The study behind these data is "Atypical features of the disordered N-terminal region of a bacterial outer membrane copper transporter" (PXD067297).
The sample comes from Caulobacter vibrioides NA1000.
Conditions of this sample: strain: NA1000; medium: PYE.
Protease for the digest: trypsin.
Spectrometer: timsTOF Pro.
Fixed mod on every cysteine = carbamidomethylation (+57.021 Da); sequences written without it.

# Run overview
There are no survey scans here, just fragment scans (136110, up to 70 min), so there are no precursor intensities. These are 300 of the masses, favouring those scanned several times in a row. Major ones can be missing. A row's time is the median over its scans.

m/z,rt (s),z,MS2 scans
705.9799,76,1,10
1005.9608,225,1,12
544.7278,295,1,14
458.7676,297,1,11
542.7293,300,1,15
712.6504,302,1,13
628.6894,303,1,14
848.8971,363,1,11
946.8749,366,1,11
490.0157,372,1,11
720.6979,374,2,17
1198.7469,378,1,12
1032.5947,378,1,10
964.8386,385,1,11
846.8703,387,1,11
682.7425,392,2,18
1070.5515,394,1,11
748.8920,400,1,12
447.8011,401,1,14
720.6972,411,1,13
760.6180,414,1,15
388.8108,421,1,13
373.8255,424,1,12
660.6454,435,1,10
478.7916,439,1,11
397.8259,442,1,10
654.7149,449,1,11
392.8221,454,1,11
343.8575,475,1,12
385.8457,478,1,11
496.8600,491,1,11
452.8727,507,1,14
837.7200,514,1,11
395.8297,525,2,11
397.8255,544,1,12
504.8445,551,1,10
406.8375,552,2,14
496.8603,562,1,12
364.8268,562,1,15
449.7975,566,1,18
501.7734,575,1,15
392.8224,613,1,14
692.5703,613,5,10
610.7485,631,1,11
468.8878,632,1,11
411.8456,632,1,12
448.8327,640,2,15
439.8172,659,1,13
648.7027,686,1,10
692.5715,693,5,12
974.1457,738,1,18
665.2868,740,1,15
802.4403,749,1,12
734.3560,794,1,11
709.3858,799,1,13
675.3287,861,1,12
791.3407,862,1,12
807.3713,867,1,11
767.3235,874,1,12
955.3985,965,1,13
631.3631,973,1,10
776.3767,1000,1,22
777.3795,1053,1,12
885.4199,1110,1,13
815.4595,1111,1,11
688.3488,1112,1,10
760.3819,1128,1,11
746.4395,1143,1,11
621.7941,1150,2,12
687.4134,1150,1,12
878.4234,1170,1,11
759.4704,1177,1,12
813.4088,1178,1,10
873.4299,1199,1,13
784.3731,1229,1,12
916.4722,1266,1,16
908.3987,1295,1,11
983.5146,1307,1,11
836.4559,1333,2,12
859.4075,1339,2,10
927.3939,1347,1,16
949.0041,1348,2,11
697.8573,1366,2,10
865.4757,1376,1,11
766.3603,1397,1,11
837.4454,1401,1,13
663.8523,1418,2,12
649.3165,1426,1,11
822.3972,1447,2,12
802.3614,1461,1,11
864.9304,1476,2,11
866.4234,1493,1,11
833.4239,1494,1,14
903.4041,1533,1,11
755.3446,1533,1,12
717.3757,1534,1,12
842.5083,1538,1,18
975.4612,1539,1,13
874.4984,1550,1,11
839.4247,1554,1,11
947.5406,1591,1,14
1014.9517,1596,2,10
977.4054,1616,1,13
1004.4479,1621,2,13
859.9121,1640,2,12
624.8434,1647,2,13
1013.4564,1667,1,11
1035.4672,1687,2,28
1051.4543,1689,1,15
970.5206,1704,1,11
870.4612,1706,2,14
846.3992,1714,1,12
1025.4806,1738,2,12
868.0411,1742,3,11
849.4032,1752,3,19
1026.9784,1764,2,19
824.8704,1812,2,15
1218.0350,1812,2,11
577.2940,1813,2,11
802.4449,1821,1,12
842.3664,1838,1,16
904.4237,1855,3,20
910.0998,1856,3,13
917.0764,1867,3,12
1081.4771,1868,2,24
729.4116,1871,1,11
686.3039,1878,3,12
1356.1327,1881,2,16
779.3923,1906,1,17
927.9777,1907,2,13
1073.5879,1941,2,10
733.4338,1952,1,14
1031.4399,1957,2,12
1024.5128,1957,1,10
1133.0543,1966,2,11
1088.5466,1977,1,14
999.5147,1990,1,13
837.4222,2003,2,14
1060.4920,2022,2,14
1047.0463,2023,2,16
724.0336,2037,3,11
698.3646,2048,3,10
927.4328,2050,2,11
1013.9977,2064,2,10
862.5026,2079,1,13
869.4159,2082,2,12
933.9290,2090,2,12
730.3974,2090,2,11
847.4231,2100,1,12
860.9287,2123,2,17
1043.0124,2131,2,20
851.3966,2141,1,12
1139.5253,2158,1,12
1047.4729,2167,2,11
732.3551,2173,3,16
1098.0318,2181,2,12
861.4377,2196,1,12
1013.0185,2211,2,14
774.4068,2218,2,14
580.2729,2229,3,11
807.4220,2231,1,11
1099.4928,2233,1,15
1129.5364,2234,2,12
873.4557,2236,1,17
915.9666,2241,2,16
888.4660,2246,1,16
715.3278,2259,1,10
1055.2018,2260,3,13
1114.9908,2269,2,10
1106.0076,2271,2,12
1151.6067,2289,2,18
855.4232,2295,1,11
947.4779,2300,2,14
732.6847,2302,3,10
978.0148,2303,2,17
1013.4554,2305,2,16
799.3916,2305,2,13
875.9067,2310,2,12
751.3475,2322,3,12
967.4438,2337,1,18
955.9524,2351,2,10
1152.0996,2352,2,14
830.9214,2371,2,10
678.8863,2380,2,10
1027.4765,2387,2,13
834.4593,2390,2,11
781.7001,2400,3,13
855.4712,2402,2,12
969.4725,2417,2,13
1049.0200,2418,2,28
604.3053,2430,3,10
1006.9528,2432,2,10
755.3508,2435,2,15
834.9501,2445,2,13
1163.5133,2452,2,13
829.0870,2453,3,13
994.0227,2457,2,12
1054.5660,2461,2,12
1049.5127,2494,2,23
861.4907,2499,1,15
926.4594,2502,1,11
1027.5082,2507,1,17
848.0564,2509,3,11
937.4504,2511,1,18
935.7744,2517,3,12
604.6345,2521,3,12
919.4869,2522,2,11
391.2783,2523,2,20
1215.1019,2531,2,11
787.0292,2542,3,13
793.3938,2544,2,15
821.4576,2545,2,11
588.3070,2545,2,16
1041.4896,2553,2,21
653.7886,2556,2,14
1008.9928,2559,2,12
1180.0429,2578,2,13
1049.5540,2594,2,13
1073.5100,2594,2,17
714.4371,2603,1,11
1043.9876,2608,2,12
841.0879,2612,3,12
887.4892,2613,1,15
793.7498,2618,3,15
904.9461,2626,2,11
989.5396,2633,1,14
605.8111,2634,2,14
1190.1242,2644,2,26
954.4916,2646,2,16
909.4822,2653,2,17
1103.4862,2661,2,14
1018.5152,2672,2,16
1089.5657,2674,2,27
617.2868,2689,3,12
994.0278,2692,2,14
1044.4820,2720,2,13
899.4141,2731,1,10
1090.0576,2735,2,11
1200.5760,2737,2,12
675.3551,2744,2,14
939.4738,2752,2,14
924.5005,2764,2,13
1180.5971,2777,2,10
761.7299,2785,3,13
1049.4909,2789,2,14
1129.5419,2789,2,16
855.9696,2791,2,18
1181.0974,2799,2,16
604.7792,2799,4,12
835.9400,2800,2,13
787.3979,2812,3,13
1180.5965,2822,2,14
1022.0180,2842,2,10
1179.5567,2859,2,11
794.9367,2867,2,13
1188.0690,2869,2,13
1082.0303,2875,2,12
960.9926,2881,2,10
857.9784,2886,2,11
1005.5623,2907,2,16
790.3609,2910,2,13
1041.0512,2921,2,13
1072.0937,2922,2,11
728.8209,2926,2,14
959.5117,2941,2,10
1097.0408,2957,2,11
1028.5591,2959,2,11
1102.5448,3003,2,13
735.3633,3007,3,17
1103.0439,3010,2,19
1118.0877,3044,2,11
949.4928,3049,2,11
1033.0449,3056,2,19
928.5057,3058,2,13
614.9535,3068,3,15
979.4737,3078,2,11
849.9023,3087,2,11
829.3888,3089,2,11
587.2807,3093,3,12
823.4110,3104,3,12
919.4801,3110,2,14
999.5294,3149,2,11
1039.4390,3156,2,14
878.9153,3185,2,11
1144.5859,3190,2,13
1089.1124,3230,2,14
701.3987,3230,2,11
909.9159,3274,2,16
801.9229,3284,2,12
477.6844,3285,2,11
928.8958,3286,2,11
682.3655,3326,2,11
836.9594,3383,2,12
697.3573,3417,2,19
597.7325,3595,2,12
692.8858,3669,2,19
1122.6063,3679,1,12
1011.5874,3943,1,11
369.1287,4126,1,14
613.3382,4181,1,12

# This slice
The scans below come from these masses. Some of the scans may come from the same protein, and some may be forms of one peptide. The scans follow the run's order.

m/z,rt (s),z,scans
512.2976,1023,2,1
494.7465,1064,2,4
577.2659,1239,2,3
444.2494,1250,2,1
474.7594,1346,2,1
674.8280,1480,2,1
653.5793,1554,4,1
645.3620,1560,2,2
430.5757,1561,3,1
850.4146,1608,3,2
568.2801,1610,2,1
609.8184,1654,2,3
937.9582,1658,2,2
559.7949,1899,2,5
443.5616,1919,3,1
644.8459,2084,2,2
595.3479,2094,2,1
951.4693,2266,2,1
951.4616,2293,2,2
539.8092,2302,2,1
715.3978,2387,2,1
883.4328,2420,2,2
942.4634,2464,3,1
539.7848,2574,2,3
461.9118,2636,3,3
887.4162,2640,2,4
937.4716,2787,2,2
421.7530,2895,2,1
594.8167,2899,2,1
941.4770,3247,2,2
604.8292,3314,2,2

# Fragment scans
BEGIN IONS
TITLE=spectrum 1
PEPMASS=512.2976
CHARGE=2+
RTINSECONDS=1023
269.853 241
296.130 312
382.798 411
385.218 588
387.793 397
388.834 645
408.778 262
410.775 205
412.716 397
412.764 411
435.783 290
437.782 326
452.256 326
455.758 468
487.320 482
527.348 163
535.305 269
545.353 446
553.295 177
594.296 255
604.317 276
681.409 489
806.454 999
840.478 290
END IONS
Candidate peptides:
#1 IAASHGGVLAK, probability 95%
Protein: Homoserine O-acetyltransferase (metXA, B8GZZ0)
Peak assignments:
mz,ion
806.45,b9
681.41,y7
487.32,y5
455.76,y10++
594.30,b7

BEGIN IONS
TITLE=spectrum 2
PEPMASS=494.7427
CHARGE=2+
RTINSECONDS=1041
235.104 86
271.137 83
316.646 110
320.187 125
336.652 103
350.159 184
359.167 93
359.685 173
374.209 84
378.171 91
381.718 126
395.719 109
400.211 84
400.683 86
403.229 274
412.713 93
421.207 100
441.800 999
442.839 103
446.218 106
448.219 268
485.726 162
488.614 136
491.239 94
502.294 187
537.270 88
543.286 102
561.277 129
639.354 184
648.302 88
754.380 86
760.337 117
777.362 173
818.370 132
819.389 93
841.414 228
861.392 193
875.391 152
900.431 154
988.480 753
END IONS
Candidate peptides:
#1 FSDHVVER, probability 99%
Protein: Fumarylacetoacetate (FAA) hydrolase family protein (CCNA_01486, A0A0H3C821)
Peak assignments:
mz,ion
988.48,p
403.23,y3
841.41,y7
502.29,y4
639.35,y5
320.19,y5++
421.21,y7++
235.10,b2
754.38,y6

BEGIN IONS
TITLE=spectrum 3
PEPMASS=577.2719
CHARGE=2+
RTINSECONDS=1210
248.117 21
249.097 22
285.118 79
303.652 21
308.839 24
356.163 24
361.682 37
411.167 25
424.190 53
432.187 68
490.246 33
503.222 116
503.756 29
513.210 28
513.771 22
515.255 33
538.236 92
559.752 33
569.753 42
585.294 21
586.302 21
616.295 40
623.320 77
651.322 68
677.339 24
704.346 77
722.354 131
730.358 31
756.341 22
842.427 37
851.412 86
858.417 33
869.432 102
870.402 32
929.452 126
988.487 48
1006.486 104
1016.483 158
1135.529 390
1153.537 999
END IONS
Candidate peptides:
#1 HSAQNIAFHE, probability 99%
Protein: Homoserine O-acetyltransferase (metXA, B8GZZ0)
Peak assignments:
mz,ion
1153.54,p
1016.48,y9
722.35,b7
929.45,y8
503.22,y4
1006.49,b9
869.43,b8
538.24,b5
851.41,b8-H2O
285.12,y2
704.35,b7-H2O
432.19,y3
651.32,b6
424.19,b4
988.49,b9-H2O
361.68,b7++
858.42,y7
730.36,y6
503.76,b9++

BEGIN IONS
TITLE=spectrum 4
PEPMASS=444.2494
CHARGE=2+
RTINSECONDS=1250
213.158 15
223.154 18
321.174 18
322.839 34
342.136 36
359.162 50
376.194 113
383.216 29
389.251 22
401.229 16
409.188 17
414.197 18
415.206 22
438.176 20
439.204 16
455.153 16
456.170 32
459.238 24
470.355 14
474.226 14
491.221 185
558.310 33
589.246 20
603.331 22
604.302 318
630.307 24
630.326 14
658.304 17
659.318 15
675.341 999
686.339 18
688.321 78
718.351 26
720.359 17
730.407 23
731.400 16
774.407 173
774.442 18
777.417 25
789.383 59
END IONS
Candidate peptides:
#1 LVAIDNSR, probability 99%
Protein: Fumarylacetoacetate (FAA) hydrolase family protein (CCNA_01486, A0A0H3C821)
Peak assignments:
mz,ion
675.34,y6
604.30,y5
491.22,y4
774.41,y7
376.19,y3
359.16,y3-NH3
414.20,internal AIDN
658.30,y6-NH3
213.16,b2

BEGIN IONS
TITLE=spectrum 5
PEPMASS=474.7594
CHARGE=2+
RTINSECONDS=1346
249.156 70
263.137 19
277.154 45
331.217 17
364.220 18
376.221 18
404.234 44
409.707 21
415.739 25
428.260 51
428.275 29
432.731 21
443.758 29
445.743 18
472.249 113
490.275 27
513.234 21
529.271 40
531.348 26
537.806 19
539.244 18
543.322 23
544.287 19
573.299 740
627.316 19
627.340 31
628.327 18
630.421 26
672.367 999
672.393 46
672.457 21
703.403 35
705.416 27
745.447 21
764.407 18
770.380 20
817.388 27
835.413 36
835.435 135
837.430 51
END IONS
Candidate peptides:
#1 LYVTARPE, probability 98%
Protein: Cytidylate kinase (cmk, B8H6A7)
Peak assignments:
mz,ion
672.37,y6
573.30,y5
835.44,y7
472.25,y4
249.16,a2
428.26,internal VTAR
277.15,b2
409.71,y7-NH3++
263.14,internal YV
376.22,b3

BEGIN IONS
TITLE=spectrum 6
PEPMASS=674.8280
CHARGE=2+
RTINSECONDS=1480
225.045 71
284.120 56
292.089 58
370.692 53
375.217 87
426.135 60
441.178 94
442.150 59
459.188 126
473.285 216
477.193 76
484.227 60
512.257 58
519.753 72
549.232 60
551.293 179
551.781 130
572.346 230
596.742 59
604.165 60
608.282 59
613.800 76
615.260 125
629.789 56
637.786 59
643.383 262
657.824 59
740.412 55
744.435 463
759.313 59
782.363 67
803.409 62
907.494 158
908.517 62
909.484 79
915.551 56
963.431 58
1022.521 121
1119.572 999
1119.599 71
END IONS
Candidate peptides:
#1 DNPDYTAVVAQR, probability 99%
Protein: Probable coniferyl aldehyde dehydrogenase (calB, Q9A777)
Peak assignments:
mz,ion
1119.57,y10
744.44,y7
643.38,y6
572.35,y5
473.29,y4
551.29,y10-H2O++
907.49,y8
551.78,y10-NH3++
1022.52,y9
477.19,internal PDYT
442.15,b4

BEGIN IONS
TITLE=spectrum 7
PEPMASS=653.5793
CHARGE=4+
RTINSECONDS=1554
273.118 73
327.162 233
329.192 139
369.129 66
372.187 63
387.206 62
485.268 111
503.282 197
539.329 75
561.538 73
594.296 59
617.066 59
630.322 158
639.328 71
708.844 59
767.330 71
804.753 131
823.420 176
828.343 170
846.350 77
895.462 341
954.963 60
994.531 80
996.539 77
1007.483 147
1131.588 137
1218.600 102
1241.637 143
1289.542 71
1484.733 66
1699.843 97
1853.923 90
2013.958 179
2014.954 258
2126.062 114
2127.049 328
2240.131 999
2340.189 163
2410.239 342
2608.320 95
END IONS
Candidate peptides:
#1 SNAVLICHALTGDQHVASPHPTTGK, probability 99%
Protein: Homoserine O-acetyltransferase (metXA, B8GZZ0)
Peak assignments:
mz,ion
2240.13,y21
2410.24,y23
2127.05,y20
2014.95,y19 M+1
503.28,y5
2013.96,y19
823.42,y16++
630.32,y12++
1007.48,y19++
1241.64,y12-H2O
1131.59,y11
485.27,b5
1699.84,b16-NH3
1853.92,y18
994.53,y10
273.12,b3
372.19,b4
387.21,internal LIC

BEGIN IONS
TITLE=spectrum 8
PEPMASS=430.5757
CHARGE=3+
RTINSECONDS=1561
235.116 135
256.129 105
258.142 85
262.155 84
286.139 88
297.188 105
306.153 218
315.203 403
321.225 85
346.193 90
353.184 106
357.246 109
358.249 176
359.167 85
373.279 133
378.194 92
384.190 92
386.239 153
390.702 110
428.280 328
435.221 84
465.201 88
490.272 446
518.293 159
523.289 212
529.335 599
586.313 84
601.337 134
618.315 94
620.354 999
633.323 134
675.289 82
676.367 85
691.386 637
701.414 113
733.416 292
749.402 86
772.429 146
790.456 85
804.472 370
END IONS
Candidate peptides:
#1 DIGTVIAPHAPAK, probability 99%
Protein: Cytidylate kinase (cmk, B8H6A7)
Peak assignments:
mz,ion
620.35,y6
691.39,y7
315.20,y3
804.47,y8
306.15,internal APH
523.29,y5
386.24,y4
235.12,internal PH
346.19,y7++
286.14,b3
258.14,a3
262.16,y5++

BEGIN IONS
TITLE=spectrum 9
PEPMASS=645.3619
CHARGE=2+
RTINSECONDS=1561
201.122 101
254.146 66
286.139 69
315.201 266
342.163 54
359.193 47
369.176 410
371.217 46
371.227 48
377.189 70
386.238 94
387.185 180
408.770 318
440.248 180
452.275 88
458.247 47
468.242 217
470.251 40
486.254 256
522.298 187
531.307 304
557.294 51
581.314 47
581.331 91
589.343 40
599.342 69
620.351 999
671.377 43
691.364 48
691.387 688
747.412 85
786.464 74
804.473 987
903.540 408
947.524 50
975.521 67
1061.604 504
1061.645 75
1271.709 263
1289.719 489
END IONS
The same neutral mass as scan 8, in a different charge state and at about the same time. Shared peaks include scan 8's b3, y3, y4, y6, y7 and y8.
Candidate peptides:
#1 DIGTVIAPHAPAK, probability 99%
Protein: Cytidylate kinase (cmk, B8H6A7)
Peak assignments:
mz,ion
620.35,y6
804.47,y8
691.39,y7
1061.60,y11
1289.72,p
369.18,b4-H2O
903.54,y9
531.31,y11++
315.20,y3
486.25,b5
468.24,b5-H2O
522.30,y11-H2O++
387.19,b4
201.12,a2
386.24,y4
581.33,b6-H2O
452.28,y9++
377.19,internal APHA
286.14,b3
599.34,b6
975.52,b10
947.52,a10
371.23,internal IGTV
359.19,a4

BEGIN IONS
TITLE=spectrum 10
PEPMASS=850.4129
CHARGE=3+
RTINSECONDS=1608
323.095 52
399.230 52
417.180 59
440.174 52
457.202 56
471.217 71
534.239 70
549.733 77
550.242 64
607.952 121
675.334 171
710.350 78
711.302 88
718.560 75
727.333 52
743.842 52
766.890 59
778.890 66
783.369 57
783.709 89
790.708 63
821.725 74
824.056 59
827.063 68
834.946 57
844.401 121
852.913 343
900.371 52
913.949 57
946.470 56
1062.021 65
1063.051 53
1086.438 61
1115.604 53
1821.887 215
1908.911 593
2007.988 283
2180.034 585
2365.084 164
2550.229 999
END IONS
Candidate peptides:
#1 AIGQGDVSPVAGASAAVHGAPTDRTDE, probability 55%
Protein: DUF4136 domain-containing protein (CCNA_03437, A0A0H3CCA5), if the peptide is right
Peak assignments:
mz,ion
1908.91,y20
2180.03,y23
2007.99,y21
1821.89,y19
2365.08,y25
844.40,p-H2O+++
710.35,b8-H2O
1062.02,y22++
417.18,y7++

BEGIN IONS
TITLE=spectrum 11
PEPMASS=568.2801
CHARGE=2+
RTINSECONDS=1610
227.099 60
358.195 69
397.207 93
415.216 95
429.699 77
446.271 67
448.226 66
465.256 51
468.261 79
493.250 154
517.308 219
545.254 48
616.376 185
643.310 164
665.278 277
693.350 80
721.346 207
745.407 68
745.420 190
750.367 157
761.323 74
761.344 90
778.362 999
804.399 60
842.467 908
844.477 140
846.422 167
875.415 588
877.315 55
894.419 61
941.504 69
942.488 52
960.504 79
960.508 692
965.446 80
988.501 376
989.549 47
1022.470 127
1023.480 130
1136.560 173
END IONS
Candidate peptides:
#1 LGANHPMGPLE, probability 99%
Protein: 3-hydroxybutyryl-CoA dehydrogenase (CCNA_00752, A0A0H3C7Q1)
Peak assignments:
mz,ion
778.36,b8
875.42,b9
988.50,b10
721.35,b7
643.31,y6
750.37,a8
493.25,b5
1023.48,y10 M+1
1022.47,y10
415.22,y4
397.21,y4-H2O
761.34,b8-NH3
693.35,a7
965.45,y9
960.50,a10
429.70,b9-NH3++
358.20,y3
894.42,y8
465.26,a5

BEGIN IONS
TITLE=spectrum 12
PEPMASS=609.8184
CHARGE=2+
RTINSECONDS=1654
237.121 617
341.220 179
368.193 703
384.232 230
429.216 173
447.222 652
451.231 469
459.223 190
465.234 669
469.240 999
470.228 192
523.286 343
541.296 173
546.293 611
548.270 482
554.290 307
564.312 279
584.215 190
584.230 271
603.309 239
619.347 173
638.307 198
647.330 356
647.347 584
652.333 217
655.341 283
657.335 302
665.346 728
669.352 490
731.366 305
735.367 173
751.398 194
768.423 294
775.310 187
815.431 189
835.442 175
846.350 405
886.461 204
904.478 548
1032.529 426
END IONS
Candidate peptides:
#1 TYVTVTPAAQPA, probability 90%
Protein: Large ribosomal subunit protein bL27 (rpmA, B8GYX1)
Peak assignments:
mz,ion
665.35,b6
368.19,y4-H2O
465.23,b4
447.22,b4-H2O
237.12,a2
546.29,b5-H2O
647.35,b6-H2O
904.48,b9
1032.53,b10
554.29,y6
655.34,y7
564.31,b5
886.46,b9-H2O
638.31,y7-NH3
815.43,b8-H2O

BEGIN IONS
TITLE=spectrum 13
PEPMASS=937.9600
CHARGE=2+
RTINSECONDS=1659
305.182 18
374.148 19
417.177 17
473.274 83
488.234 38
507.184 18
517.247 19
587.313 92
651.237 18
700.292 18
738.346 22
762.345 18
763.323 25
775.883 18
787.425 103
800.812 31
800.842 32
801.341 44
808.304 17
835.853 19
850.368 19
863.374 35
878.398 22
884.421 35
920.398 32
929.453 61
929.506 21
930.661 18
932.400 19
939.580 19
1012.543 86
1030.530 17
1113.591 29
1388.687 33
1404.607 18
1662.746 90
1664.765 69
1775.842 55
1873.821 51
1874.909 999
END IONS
Candidate peptides:
#1 VIGGCMGSTGPASINPATGK, probability 99%
Protein: Homoserine O-acetyltransferase (metXA, B8GZZ0)
Peak assignments:
mz,ion
1874.91,p
787.43,y8
587.31,y6
1662.75,y18
1012.54,y11
473.27,y5
929.45,p-NH3++
1775.84,y19
863.37,b9
1388.69,y15
920.40,b10
1113.59,y12
305.18,y3

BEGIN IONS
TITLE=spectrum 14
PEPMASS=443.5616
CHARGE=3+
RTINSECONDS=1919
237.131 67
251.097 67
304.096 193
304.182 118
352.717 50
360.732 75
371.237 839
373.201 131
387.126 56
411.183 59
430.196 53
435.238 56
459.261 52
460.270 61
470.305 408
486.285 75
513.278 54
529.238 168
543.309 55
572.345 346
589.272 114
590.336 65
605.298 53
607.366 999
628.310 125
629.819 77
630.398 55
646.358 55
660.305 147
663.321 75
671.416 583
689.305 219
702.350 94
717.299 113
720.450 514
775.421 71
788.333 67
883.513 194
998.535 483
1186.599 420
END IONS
Candidate peptides:
#1 AAGMDYLHVPVR, probability 99%
Protein: Phosphatase (CCNA_00973, A0A0H3C6T6)
Peak assignments:
mz,ion
607.37,y5
371.24,y3
720.45,y6
998.54,y8
1186.60,y10
470.31,y4
883.51,y7
304.10,internal GMD
529.24,internal DYLH
304.18,y5++
360.73,y6++
590.34,y5-NH3
513.28,internal YLHV
430.20,b8++

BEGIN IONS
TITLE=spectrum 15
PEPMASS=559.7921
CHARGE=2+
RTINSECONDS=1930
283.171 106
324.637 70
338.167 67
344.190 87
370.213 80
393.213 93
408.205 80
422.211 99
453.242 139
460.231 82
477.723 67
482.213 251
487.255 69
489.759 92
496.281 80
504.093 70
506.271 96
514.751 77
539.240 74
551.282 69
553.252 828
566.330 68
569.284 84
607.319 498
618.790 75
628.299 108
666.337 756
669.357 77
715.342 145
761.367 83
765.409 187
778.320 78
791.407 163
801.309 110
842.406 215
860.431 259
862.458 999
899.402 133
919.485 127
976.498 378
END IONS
Candidate peptides:
#1 AAGGPVLAFCR, probability 99%
Protein: Phosphatase (CCNA_00973, A0A0H3C6T6)
Peak assignments:
mz,ion
862.46,y7
553.25,y4
666.34,y5
976.50,y9
482.21,y3
765.41,y6
453.24,b6
919.49,y8
551.28,p-NH3++
566.33,b7

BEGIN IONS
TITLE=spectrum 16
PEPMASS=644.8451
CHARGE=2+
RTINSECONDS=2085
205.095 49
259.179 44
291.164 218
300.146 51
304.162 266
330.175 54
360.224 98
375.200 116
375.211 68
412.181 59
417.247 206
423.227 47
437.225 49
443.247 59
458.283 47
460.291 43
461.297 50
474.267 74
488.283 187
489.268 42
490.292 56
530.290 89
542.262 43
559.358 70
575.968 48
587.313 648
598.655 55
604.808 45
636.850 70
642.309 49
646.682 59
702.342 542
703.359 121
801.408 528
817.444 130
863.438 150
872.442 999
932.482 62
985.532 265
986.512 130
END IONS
Candidate peptides:
#1 GFVIAVDGPAASGK, probability 99%
Protein: Cytidylate kinase (cmk, B8H6A7)
Peak assignments:
mz,ion
872.44,y10
587.31,y7
702.34,y8
801.41,y9
304.16,b3
985.53,y11
291.16,y3
417.25,b4
488.28,b5
360.22,internal FVI
530.29,y6
205.10,b2
460.29,a5

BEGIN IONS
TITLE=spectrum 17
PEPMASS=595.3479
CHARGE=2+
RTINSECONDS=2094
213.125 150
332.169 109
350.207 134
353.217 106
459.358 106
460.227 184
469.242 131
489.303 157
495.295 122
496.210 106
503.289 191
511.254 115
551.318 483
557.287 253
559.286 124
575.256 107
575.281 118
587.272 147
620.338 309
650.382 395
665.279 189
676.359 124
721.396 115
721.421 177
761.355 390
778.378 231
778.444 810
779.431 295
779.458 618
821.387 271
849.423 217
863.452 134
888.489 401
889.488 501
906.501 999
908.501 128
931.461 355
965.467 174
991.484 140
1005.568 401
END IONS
Candidate peptides:
#1 ALVQGAVGFVTK, probability 99%
Protein: Large ribosomal subunit protein bL27 (rpmA, B8GYX1)
Peak assignments:
mz,ion
906.50,y9
778.44,y8
551.32,y5
888.49,y9-H2O
1005.57,y10
650.38,y6
503.29,y10++
721.42,y7

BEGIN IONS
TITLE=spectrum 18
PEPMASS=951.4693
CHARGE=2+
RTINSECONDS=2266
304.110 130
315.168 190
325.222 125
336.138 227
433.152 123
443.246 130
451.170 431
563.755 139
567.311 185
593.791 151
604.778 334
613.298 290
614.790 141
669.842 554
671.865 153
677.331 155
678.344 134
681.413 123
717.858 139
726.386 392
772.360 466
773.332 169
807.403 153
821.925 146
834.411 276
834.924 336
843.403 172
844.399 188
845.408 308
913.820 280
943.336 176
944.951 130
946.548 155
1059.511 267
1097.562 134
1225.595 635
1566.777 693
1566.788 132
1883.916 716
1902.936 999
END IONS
Candidate peptides:
#1 KDAPMTQAPDAVLLDTSE, probability 90%
Protein: Cytidylate kinase (cmk, B8H6A7)
Peak assignments:
mz,ion
1225.60,b12
669.84,b13++
772.36,b7
451.17,y4
726.39,b14++
604.78,b12-NH3++
613.30,b12++
834.41,b16++
1059.51,y10
336.14,y3
315.17,b3
843.40,b8
677.33,y6
563.76,b11++
717.86,b14-NH3++
1566.79,b15
433.15,y4-H2O

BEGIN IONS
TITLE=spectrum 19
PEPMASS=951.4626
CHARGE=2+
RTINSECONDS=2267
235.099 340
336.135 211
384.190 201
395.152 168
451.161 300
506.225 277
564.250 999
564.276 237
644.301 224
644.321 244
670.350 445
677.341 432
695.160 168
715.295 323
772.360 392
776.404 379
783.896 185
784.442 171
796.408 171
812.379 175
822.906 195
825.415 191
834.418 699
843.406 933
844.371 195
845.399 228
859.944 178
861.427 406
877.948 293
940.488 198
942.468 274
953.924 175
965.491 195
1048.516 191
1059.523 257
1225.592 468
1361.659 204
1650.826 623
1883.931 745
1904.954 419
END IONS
Same precursor as scan 18 and at about the same time. Recurring here: that scan's b7, b8, b12, b16++, y3, y4, y6 and y10.
Candidate peptides:
#1 KDAPMTQAPDAVLLDTSE, probability 99%
Protein: Cytidylate kinase (cmk, B8H6A7)
Peak assignments:
mz,ion
564.25,y5
843.41,b8
834.42,b16++
1650.83,b16-NH3
1225.59,b12
677.34,y6
772.36,b7
776.40,y7
451.16,y4
877.95,b17++
942.47,p-H2O++
1059.52,y10
644.30,b6
336.14,y3
825.42,b16-H2O++
783.90,b15++

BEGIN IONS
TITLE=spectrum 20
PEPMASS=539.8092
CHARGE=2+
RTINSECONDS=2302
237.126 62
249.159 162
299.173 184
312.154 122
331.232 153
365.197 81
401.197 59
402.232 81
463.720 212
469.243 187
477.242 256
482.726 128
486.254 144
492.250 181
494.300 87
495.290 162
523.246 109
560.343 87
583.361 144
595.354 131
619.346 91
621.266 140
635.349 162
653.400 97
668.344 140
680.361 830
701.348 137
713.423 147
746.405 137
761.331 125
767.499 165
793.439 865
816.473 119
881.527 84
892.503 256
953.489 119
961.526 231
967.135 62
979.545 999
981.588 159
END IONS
Candidate peptides:
#1 VSVLADYLAK, probability 99%
Protein: LysR-family transcriptional regulator (CCNA_01541, A0A0H3C8B0)
Peak assignments:
mz,ion
979.55,y9
793.44,y7
680.36,y6
892.50,y8
961.53,y9-H2O
331.23,y3
494.30,y4

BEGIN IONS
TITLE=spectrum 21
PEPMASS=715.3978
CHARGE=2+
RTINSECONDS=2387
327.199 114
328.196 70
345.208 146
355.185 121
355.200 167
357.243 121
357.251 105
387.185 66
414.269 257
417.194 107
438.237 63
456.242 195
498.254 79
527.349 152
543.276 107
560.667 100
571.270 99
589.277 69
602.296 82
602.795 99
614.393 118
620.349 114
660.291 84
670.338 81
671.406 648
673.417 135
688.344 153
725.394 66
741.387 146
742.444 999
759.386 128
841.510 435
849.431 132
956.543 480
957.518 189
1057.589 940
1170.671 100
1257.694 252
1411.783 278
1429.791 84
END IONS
Candidate peptides:
#1 ATSLTDVAGSIGPLK, probability 99%
Protein: Probable coniferyl aldehyde dehydrogenase (calB, Q9A777)
Peak assignments:
mz,ion
742.44,y8
1057.59,y11
671.41,y7
956.54,y10
841.51,y9
414.27,y4
1257.69,y13
456.24,b5-H2O
355.20,b4-H2O
688.34,b7
527.35,y5
741.39,b8-H2O
759.39,b8
614.39,y6
327.20,y7-H2O++
620.35,y13-H2O++
417.19,internal SLTD
357.25,y3
1170.67,y12
571.27,b6-H2O
1429.79,p
670.34,b7-H2O
589.28,b6
387.19,internal TDVA

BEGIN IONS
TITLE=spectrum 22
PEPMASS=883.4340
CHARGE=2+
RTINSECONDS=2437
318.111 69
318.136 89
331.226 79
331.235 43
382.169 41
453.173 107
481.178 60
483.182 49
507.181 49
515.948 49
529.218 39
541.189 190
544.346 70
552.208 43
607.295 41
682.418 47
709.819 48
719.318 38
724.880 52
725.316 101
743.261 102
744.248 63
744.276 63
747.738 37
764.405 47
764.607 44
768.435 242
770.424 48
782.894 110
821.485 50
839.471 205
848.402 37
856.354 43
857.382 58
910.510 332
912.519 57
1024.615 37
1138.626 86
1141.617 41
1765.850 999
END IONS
Candidate peptides:
#1 AMDYFDIAASHGGVLAK, probability 99%
Protein: Homoserine O-acetyltransferase (metXA, B8GZZ0)
Peak assignments:
mz,ion
1765.85,p
910.51,y10
768.44,y8
839.47,y9
541.19,internal DYFD
1138.63,y12
544.35,y6
318.11,b3
481.18,b4
724.88,y14++
331.24,y3
856.35,b7

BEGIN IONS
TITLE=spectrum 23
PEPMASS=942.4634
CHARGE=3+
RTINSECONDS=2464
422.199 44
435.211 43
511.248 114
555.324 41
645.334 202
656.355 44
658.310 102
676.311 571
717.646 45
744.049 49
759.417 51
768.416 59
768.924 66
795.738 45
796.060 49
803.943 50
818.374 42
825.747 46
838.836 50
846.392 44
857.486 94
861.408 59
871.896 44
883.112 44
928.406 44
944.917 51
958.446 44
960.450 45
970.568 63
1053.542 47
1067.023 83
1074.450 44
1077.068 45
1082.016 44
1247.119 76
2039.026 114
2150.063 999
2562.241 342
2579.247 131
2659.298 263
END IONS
Candidate peptides:
#1 AAAQGFVLVINNRPDGEDPGQPSSASVE, probability 90%
Protein: Phosphatase (CCNA_00973, A0A0H3C6T6)
Peak assignments:
mz,ion
2150.06,b21
676.31,y7
645.33,b7
2579.25,b26
658.31,y7-H2O
857.49,b9
1067.02,b21-NH3++
970.57,b10
958.45,y10
1082.02,y21-H2O++
928.41,y18++

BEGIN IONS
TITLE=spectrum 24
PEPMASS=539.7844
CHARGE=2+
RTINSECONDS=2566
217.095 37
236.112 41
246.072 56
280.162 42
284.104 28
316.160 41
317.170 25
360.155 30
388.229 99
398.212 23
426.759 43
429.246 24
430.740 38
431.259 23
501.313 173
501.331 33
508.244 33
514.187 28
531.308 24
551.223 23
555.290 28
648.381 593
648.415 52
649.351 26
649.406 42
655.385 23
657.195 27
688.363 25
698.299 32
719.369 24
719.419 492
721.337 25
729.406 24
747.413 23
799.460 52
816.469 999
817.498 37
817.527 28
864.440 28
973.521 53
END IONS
Candidate peptides:
#1 DFPAFIVNR, probability 99%
Protein: 3-hydroxybutyryl-CoA dehydrogenase (CCNA_00752, A0A0H3C7Q1)
Peak assignments:
mz,ion
816.47,y7
648.38,y5
719.42,y6
501.31,y4
388.23,y3
360.16,b3
429.25,internal PAFI

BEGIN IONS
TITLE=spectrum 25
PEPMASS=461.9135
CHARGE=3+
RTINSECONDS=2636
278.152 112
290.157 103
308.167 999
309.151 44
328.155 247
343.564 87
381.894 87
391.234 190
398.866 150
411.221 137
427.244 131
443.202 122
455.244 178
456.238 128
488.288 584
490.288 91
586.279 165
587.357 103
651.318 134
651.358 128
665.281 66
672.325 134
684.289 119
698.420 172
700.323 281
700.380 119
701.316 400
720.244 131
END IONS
Candidate peptides:
#1 GLHFMNPVPLMK, probability 99%
Protein: 3-hydroxybutyryl-CoA dehydrogenase (CCNA_00752, A0A0H3C7Q1)
Peak assignments:
mz,ion
308.17,b3
488.29,y4
700.32,b6
391.23,y3
455.24,b4
586.28,b5
672.33,a6
427.24,a4
456.24,p-NH3+++
278.15,y2
290.16,b3-H2O
587.36,y5

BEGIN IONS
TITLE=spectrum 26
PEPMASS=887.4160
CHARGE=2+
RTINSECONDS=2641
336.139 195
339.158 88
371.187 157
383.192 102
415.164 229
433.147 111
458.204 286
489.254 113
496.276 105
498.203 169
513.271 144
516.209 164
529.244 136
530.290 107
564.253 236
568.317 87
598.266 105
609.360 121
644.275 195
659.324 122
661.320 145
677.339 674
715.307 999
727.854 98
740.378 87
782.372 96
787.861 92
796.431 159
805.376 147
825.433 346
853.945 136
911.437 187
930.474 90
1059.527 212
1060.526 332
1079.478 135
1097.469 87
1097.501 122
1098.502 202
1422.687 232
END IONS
Against scan 19, the neutral mass is about 128.09 Da lighter. The peaks in common include that scan's y3, y5, y6 and y10. Shifted by that mass: scan 19's b6 to 516.21 (b5 here), b7 to 644.28 (b6 here), b8 to 715.31 (b7 here), b12 to 1097.50 (b11 here).
Candidate peptides:
#1 DAPMTQAPDAVLLDTSE, probability 90%
Protein: Cytidylate kinase (cmk, B8H6A7)
Peak assignments:
mz,ion
715.31,b7
677.34,y6
564.25,y5
415.16,b4
1059.53,y10
336.14,y3
644.28,b6
498.20,b5-H2O
516.21,b5
529.24,internal PMTQA
1079.48,b11-H2O
659.32,y6-H2O
1097.50,b11
609.36,internal PDAVLL
496.28,internal PDAVL
383.19,internal PDAV

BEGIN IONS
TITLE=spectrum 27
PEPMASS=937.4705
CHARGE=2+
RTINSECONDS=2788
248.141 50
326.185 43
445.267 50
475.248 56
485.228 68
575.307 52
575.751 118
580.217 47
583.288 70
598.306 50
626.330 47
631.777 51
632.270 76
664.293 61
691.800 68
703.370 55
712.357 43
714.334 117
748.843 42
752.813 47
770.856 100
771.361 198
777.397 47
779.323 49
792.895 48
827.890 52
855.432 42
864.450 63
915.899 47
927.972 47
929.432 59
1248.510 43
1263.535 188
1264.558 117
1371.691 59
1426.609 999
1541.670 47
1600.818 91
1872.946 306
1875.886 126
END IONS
Candidate peptides:
#1 TTSGGVTVNDVIFHVAQE, probability 60%
Protein: Probable coniferyl aldehyde dehydrogenase (calB, Q9A777), if the peptide is right
Peak assignments:
mz,ion
583.29,y5
485.23,b6-H2O
1371.69,y12
703.37,b8
792.90,y15++
855.43,b17-NH3++

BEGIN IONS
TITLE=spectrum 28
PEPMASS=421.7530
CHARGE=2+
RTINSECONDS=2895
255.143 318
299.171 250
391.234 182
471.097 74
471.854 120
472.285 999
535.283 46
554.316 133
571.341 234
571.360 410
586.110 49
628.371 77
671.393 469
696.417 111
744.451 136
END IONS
Candidate peptides:
#1 TGLVTPVR, probability 45%
Protein: Isopenicillin N epimerase (CCNA_00988, A0A0H3C673), if the peptide is right
Peak assignments:
mz,ion
472.29,b5
571.36,y5

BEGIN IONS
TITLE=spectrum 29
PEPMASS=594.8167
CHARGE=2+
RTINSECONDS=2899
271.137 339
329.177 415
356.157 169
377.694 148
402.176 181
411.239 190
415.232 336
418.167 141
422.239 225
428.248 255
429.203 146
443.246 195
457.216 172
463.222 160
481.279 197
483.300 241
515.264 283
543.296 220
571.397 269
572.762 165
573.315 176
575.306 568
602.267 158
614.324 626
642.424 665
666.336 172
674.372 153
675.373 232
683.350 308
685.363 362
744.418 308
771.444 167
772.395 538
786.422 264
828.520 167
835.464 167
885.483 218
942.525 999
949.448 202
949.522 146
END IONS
Candidate peptides:
#1 AQAMLVSALGVE, probability 99%
Protein: Homoserine O-acetyltransferase (metXA, B8GZZ0)
Peak assignments:
mz,ion
942.53,b10
614.32,b6
575.31,y6
772.40,b8
271.14,b3
683.35,b7-H2O
515.26,b5
885.48,b9
402.18,b4
674.37,y7

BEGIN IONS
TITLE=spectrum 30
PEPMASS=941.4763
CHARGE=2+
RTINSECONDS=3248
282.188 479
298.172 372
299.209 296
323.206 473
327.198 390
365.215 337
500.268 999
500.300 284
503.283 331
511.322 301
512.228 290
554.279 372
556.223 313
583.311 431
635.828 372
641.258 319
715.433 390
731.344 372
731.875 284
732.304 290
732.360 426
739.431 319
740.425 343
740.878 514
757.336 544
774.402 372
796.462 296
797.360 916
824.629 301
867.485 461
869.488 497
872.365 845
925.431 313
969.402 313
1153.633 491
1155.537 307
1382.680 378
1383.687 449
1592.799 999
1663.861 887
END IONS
Candidate peptides:
#1 AVGVAILDGAGDLDDPIAAE, probability 90%
Protein: Cytidylate kinase (cmk, B8H6A7)
Peak assignments:
mz,ion
500.27,y5
1592.80,b17
1663.86,b18
867.49,b10
1383.69,b15 M+1
327.20,b4
1382.68,b15
739.43,b8
511.32,b6
299.21,a4
796.46,b9

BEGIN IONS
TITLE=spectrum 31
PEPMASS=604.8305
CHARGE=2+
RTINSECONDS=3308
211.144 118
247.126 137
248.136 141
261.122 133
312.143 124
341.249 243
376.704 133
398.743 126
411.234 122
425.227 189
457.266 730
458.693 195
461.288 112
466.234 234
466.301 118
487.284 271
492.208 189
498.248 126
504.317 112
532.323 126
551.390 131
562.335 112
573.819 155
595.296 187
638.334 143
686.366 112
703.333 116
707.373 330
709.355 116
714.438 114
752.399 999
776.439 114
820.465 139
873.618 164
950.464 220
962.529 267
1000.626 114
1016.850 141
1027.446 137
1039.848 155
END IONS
Candidate peptides:
#1 LAALYGYPLLD, probability 45%
Protein: Cytidylate kinase (cmk, B8H6A7), if the peptide is right
Peak assignments:
mz,ion
752.40,b7
457.27,y4
962.53,b9
247.13,y2
532.32,b5
504.32,a5

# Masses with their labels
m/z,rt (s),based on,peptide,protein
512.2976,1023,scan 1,IAASHGGVLAK,metXA
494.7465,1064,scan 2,FSDHVVER,Fumarylacetoacetate (FAA) hydrolase family protein (A0A0H3C821)
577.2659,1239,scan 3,HSAQNIAFHE,metXA
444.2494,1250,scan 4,LVAIDNSR,Fumarylacetoacetate (FAA) hydrolase family protein (A0A0H3C821)
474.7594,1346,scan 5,LYVTARPE,cmk
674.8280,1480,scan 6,DNPDYTAVVAQR,calB
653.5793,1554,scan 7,SNAVLICHALTGDQHVASPHPTTGK,metXA
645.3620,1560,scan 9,DIGTVIAPHAPAK,cmk
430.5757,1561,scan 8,DIGTVIAPHAPAK,cmk
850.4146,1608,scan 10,AIGQGDVSPVAGASAAVHGAPTDRTDE (uncertain),"DUF4136 domain-containing protein (A0A0H3CCA5), if the peptide is right"
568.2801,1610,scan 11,LGANHPMGPLE,3-hydroxybutyryl-CoA dehydrogenase (A0A0H3C7Q1)
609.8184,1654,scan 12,TYVTVTPAAQPA,rpmA
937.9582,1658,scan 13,VIGGCMGSTGPASINPATGK,metXA
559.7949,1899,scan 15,AAGGPVLAFCR,Phosphatase (A0A0H3C6T6)
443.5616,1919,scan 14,AAGMDYLHVPVR,Phosphatase (A0A0H3C6T6)
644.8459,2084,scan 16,GFVIAVDGPAASGK,cmk
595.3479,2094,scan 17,ALVQGAVGFVTK,rpmA
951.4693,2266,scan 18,KDAPMTQAPDAVLLDTSE,cmk
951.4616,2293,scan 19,KDAPMTQAPDAVLLDTSE,cmk
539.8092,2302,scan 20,VSVLADYLAK,LysR-family transcriptional regulator (A0A0H3C8B0)
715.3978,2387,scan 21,ATSLTDVAGSIGPLK,calB
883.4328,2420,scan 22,AMDYFDIAASHGGVLAK,metXA
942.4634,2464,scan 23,AAAQGFVLVINNRPDGEDPGQPSSASVE,Phosphatase (A0A0H3C6T6)
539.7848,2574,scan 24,DFPAFIVNR,3-hydroxybutyryl-CoA dehydrogenase (A0A0H3C7Q1)
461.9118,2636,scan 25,GLHFMNPVPLMK,3-hydroxybutyryl-CoA dehydrogenase (A0A0H3C7Q1)
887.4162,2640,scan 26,DAPMTQAPDAVLLDTSE,cmk
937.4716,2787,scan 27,TTSGGVTVNDVIFHVAQE (uncertain),"calB, if the peptide is right"
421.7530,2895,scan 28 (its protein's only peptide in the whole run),TGLVTPVR (only a guess),"Isopenicillin N epimerase (A0A0H3C673), if the peptide is right (rests on one peptide)"
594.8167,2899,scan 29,AQAMLVSALGVE,metXA
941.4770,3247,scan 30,AVGVAILDGAGDLDDPIAAE,cmk
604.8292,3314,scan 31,LAALYGYPLLD (only a guess),"cmk, if the peptide is right"

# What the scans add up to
- Scans 1, 3, 7, 13, 22 and 29: 6 peptides of Homoserine O-acetyltransferase (metXA, B8GZZ0). These scans cover residues 49-73, 99-118, 135-146, 184-193 and 287-303 of its 382 residues.
- Scans 2 and 4: 2 peptides of Fumarylacetoacetate (FAA) hydrolase family protein (CCNA_01486, A0A0H3C821). These scans cover residues 17-24 and 200-207 of its 336 residues.
- Scans 5, 8, 9, 16, 18, 19, 26 and 30: 6 peptides of Cytidylate kinase (cmk, B8H6A7). These scans cover residues 2-15, 39-58, 116-136 and 173-190 of its 213 residues. Scan 31 may belong here too.
- Scans 6 and 21: 2 peptides of Probable coniferyl aldehyde dehydrogenase (calB, Q9A777). These scans cover residues 71-85 and 293-304 of its 485 residues. Scan 27 may belong here too.
- Scans 11, 24 and 25: 3 peptides of 3-hydroxybutyryl-CoA dehydrogenase (CCNA_00752, A0A0H3C7Q1). These scans cover residues 139-150, 184-192 and 221-231 of its 292 residues.
- Scans 12 and 17: 2 peptides of Large ribosomal subunit protein bL27 (rpmA, B8GYX1). These scans cover residues 61-72 and 77-88 of its 89 residues.
- Scans 14, 15 and 23: 3 peptides of Phosphatase (CCNA_00973, A0A0H3C6T6). These scans cover residues 25-52, 57-68 and 85-95 of its 135 residues.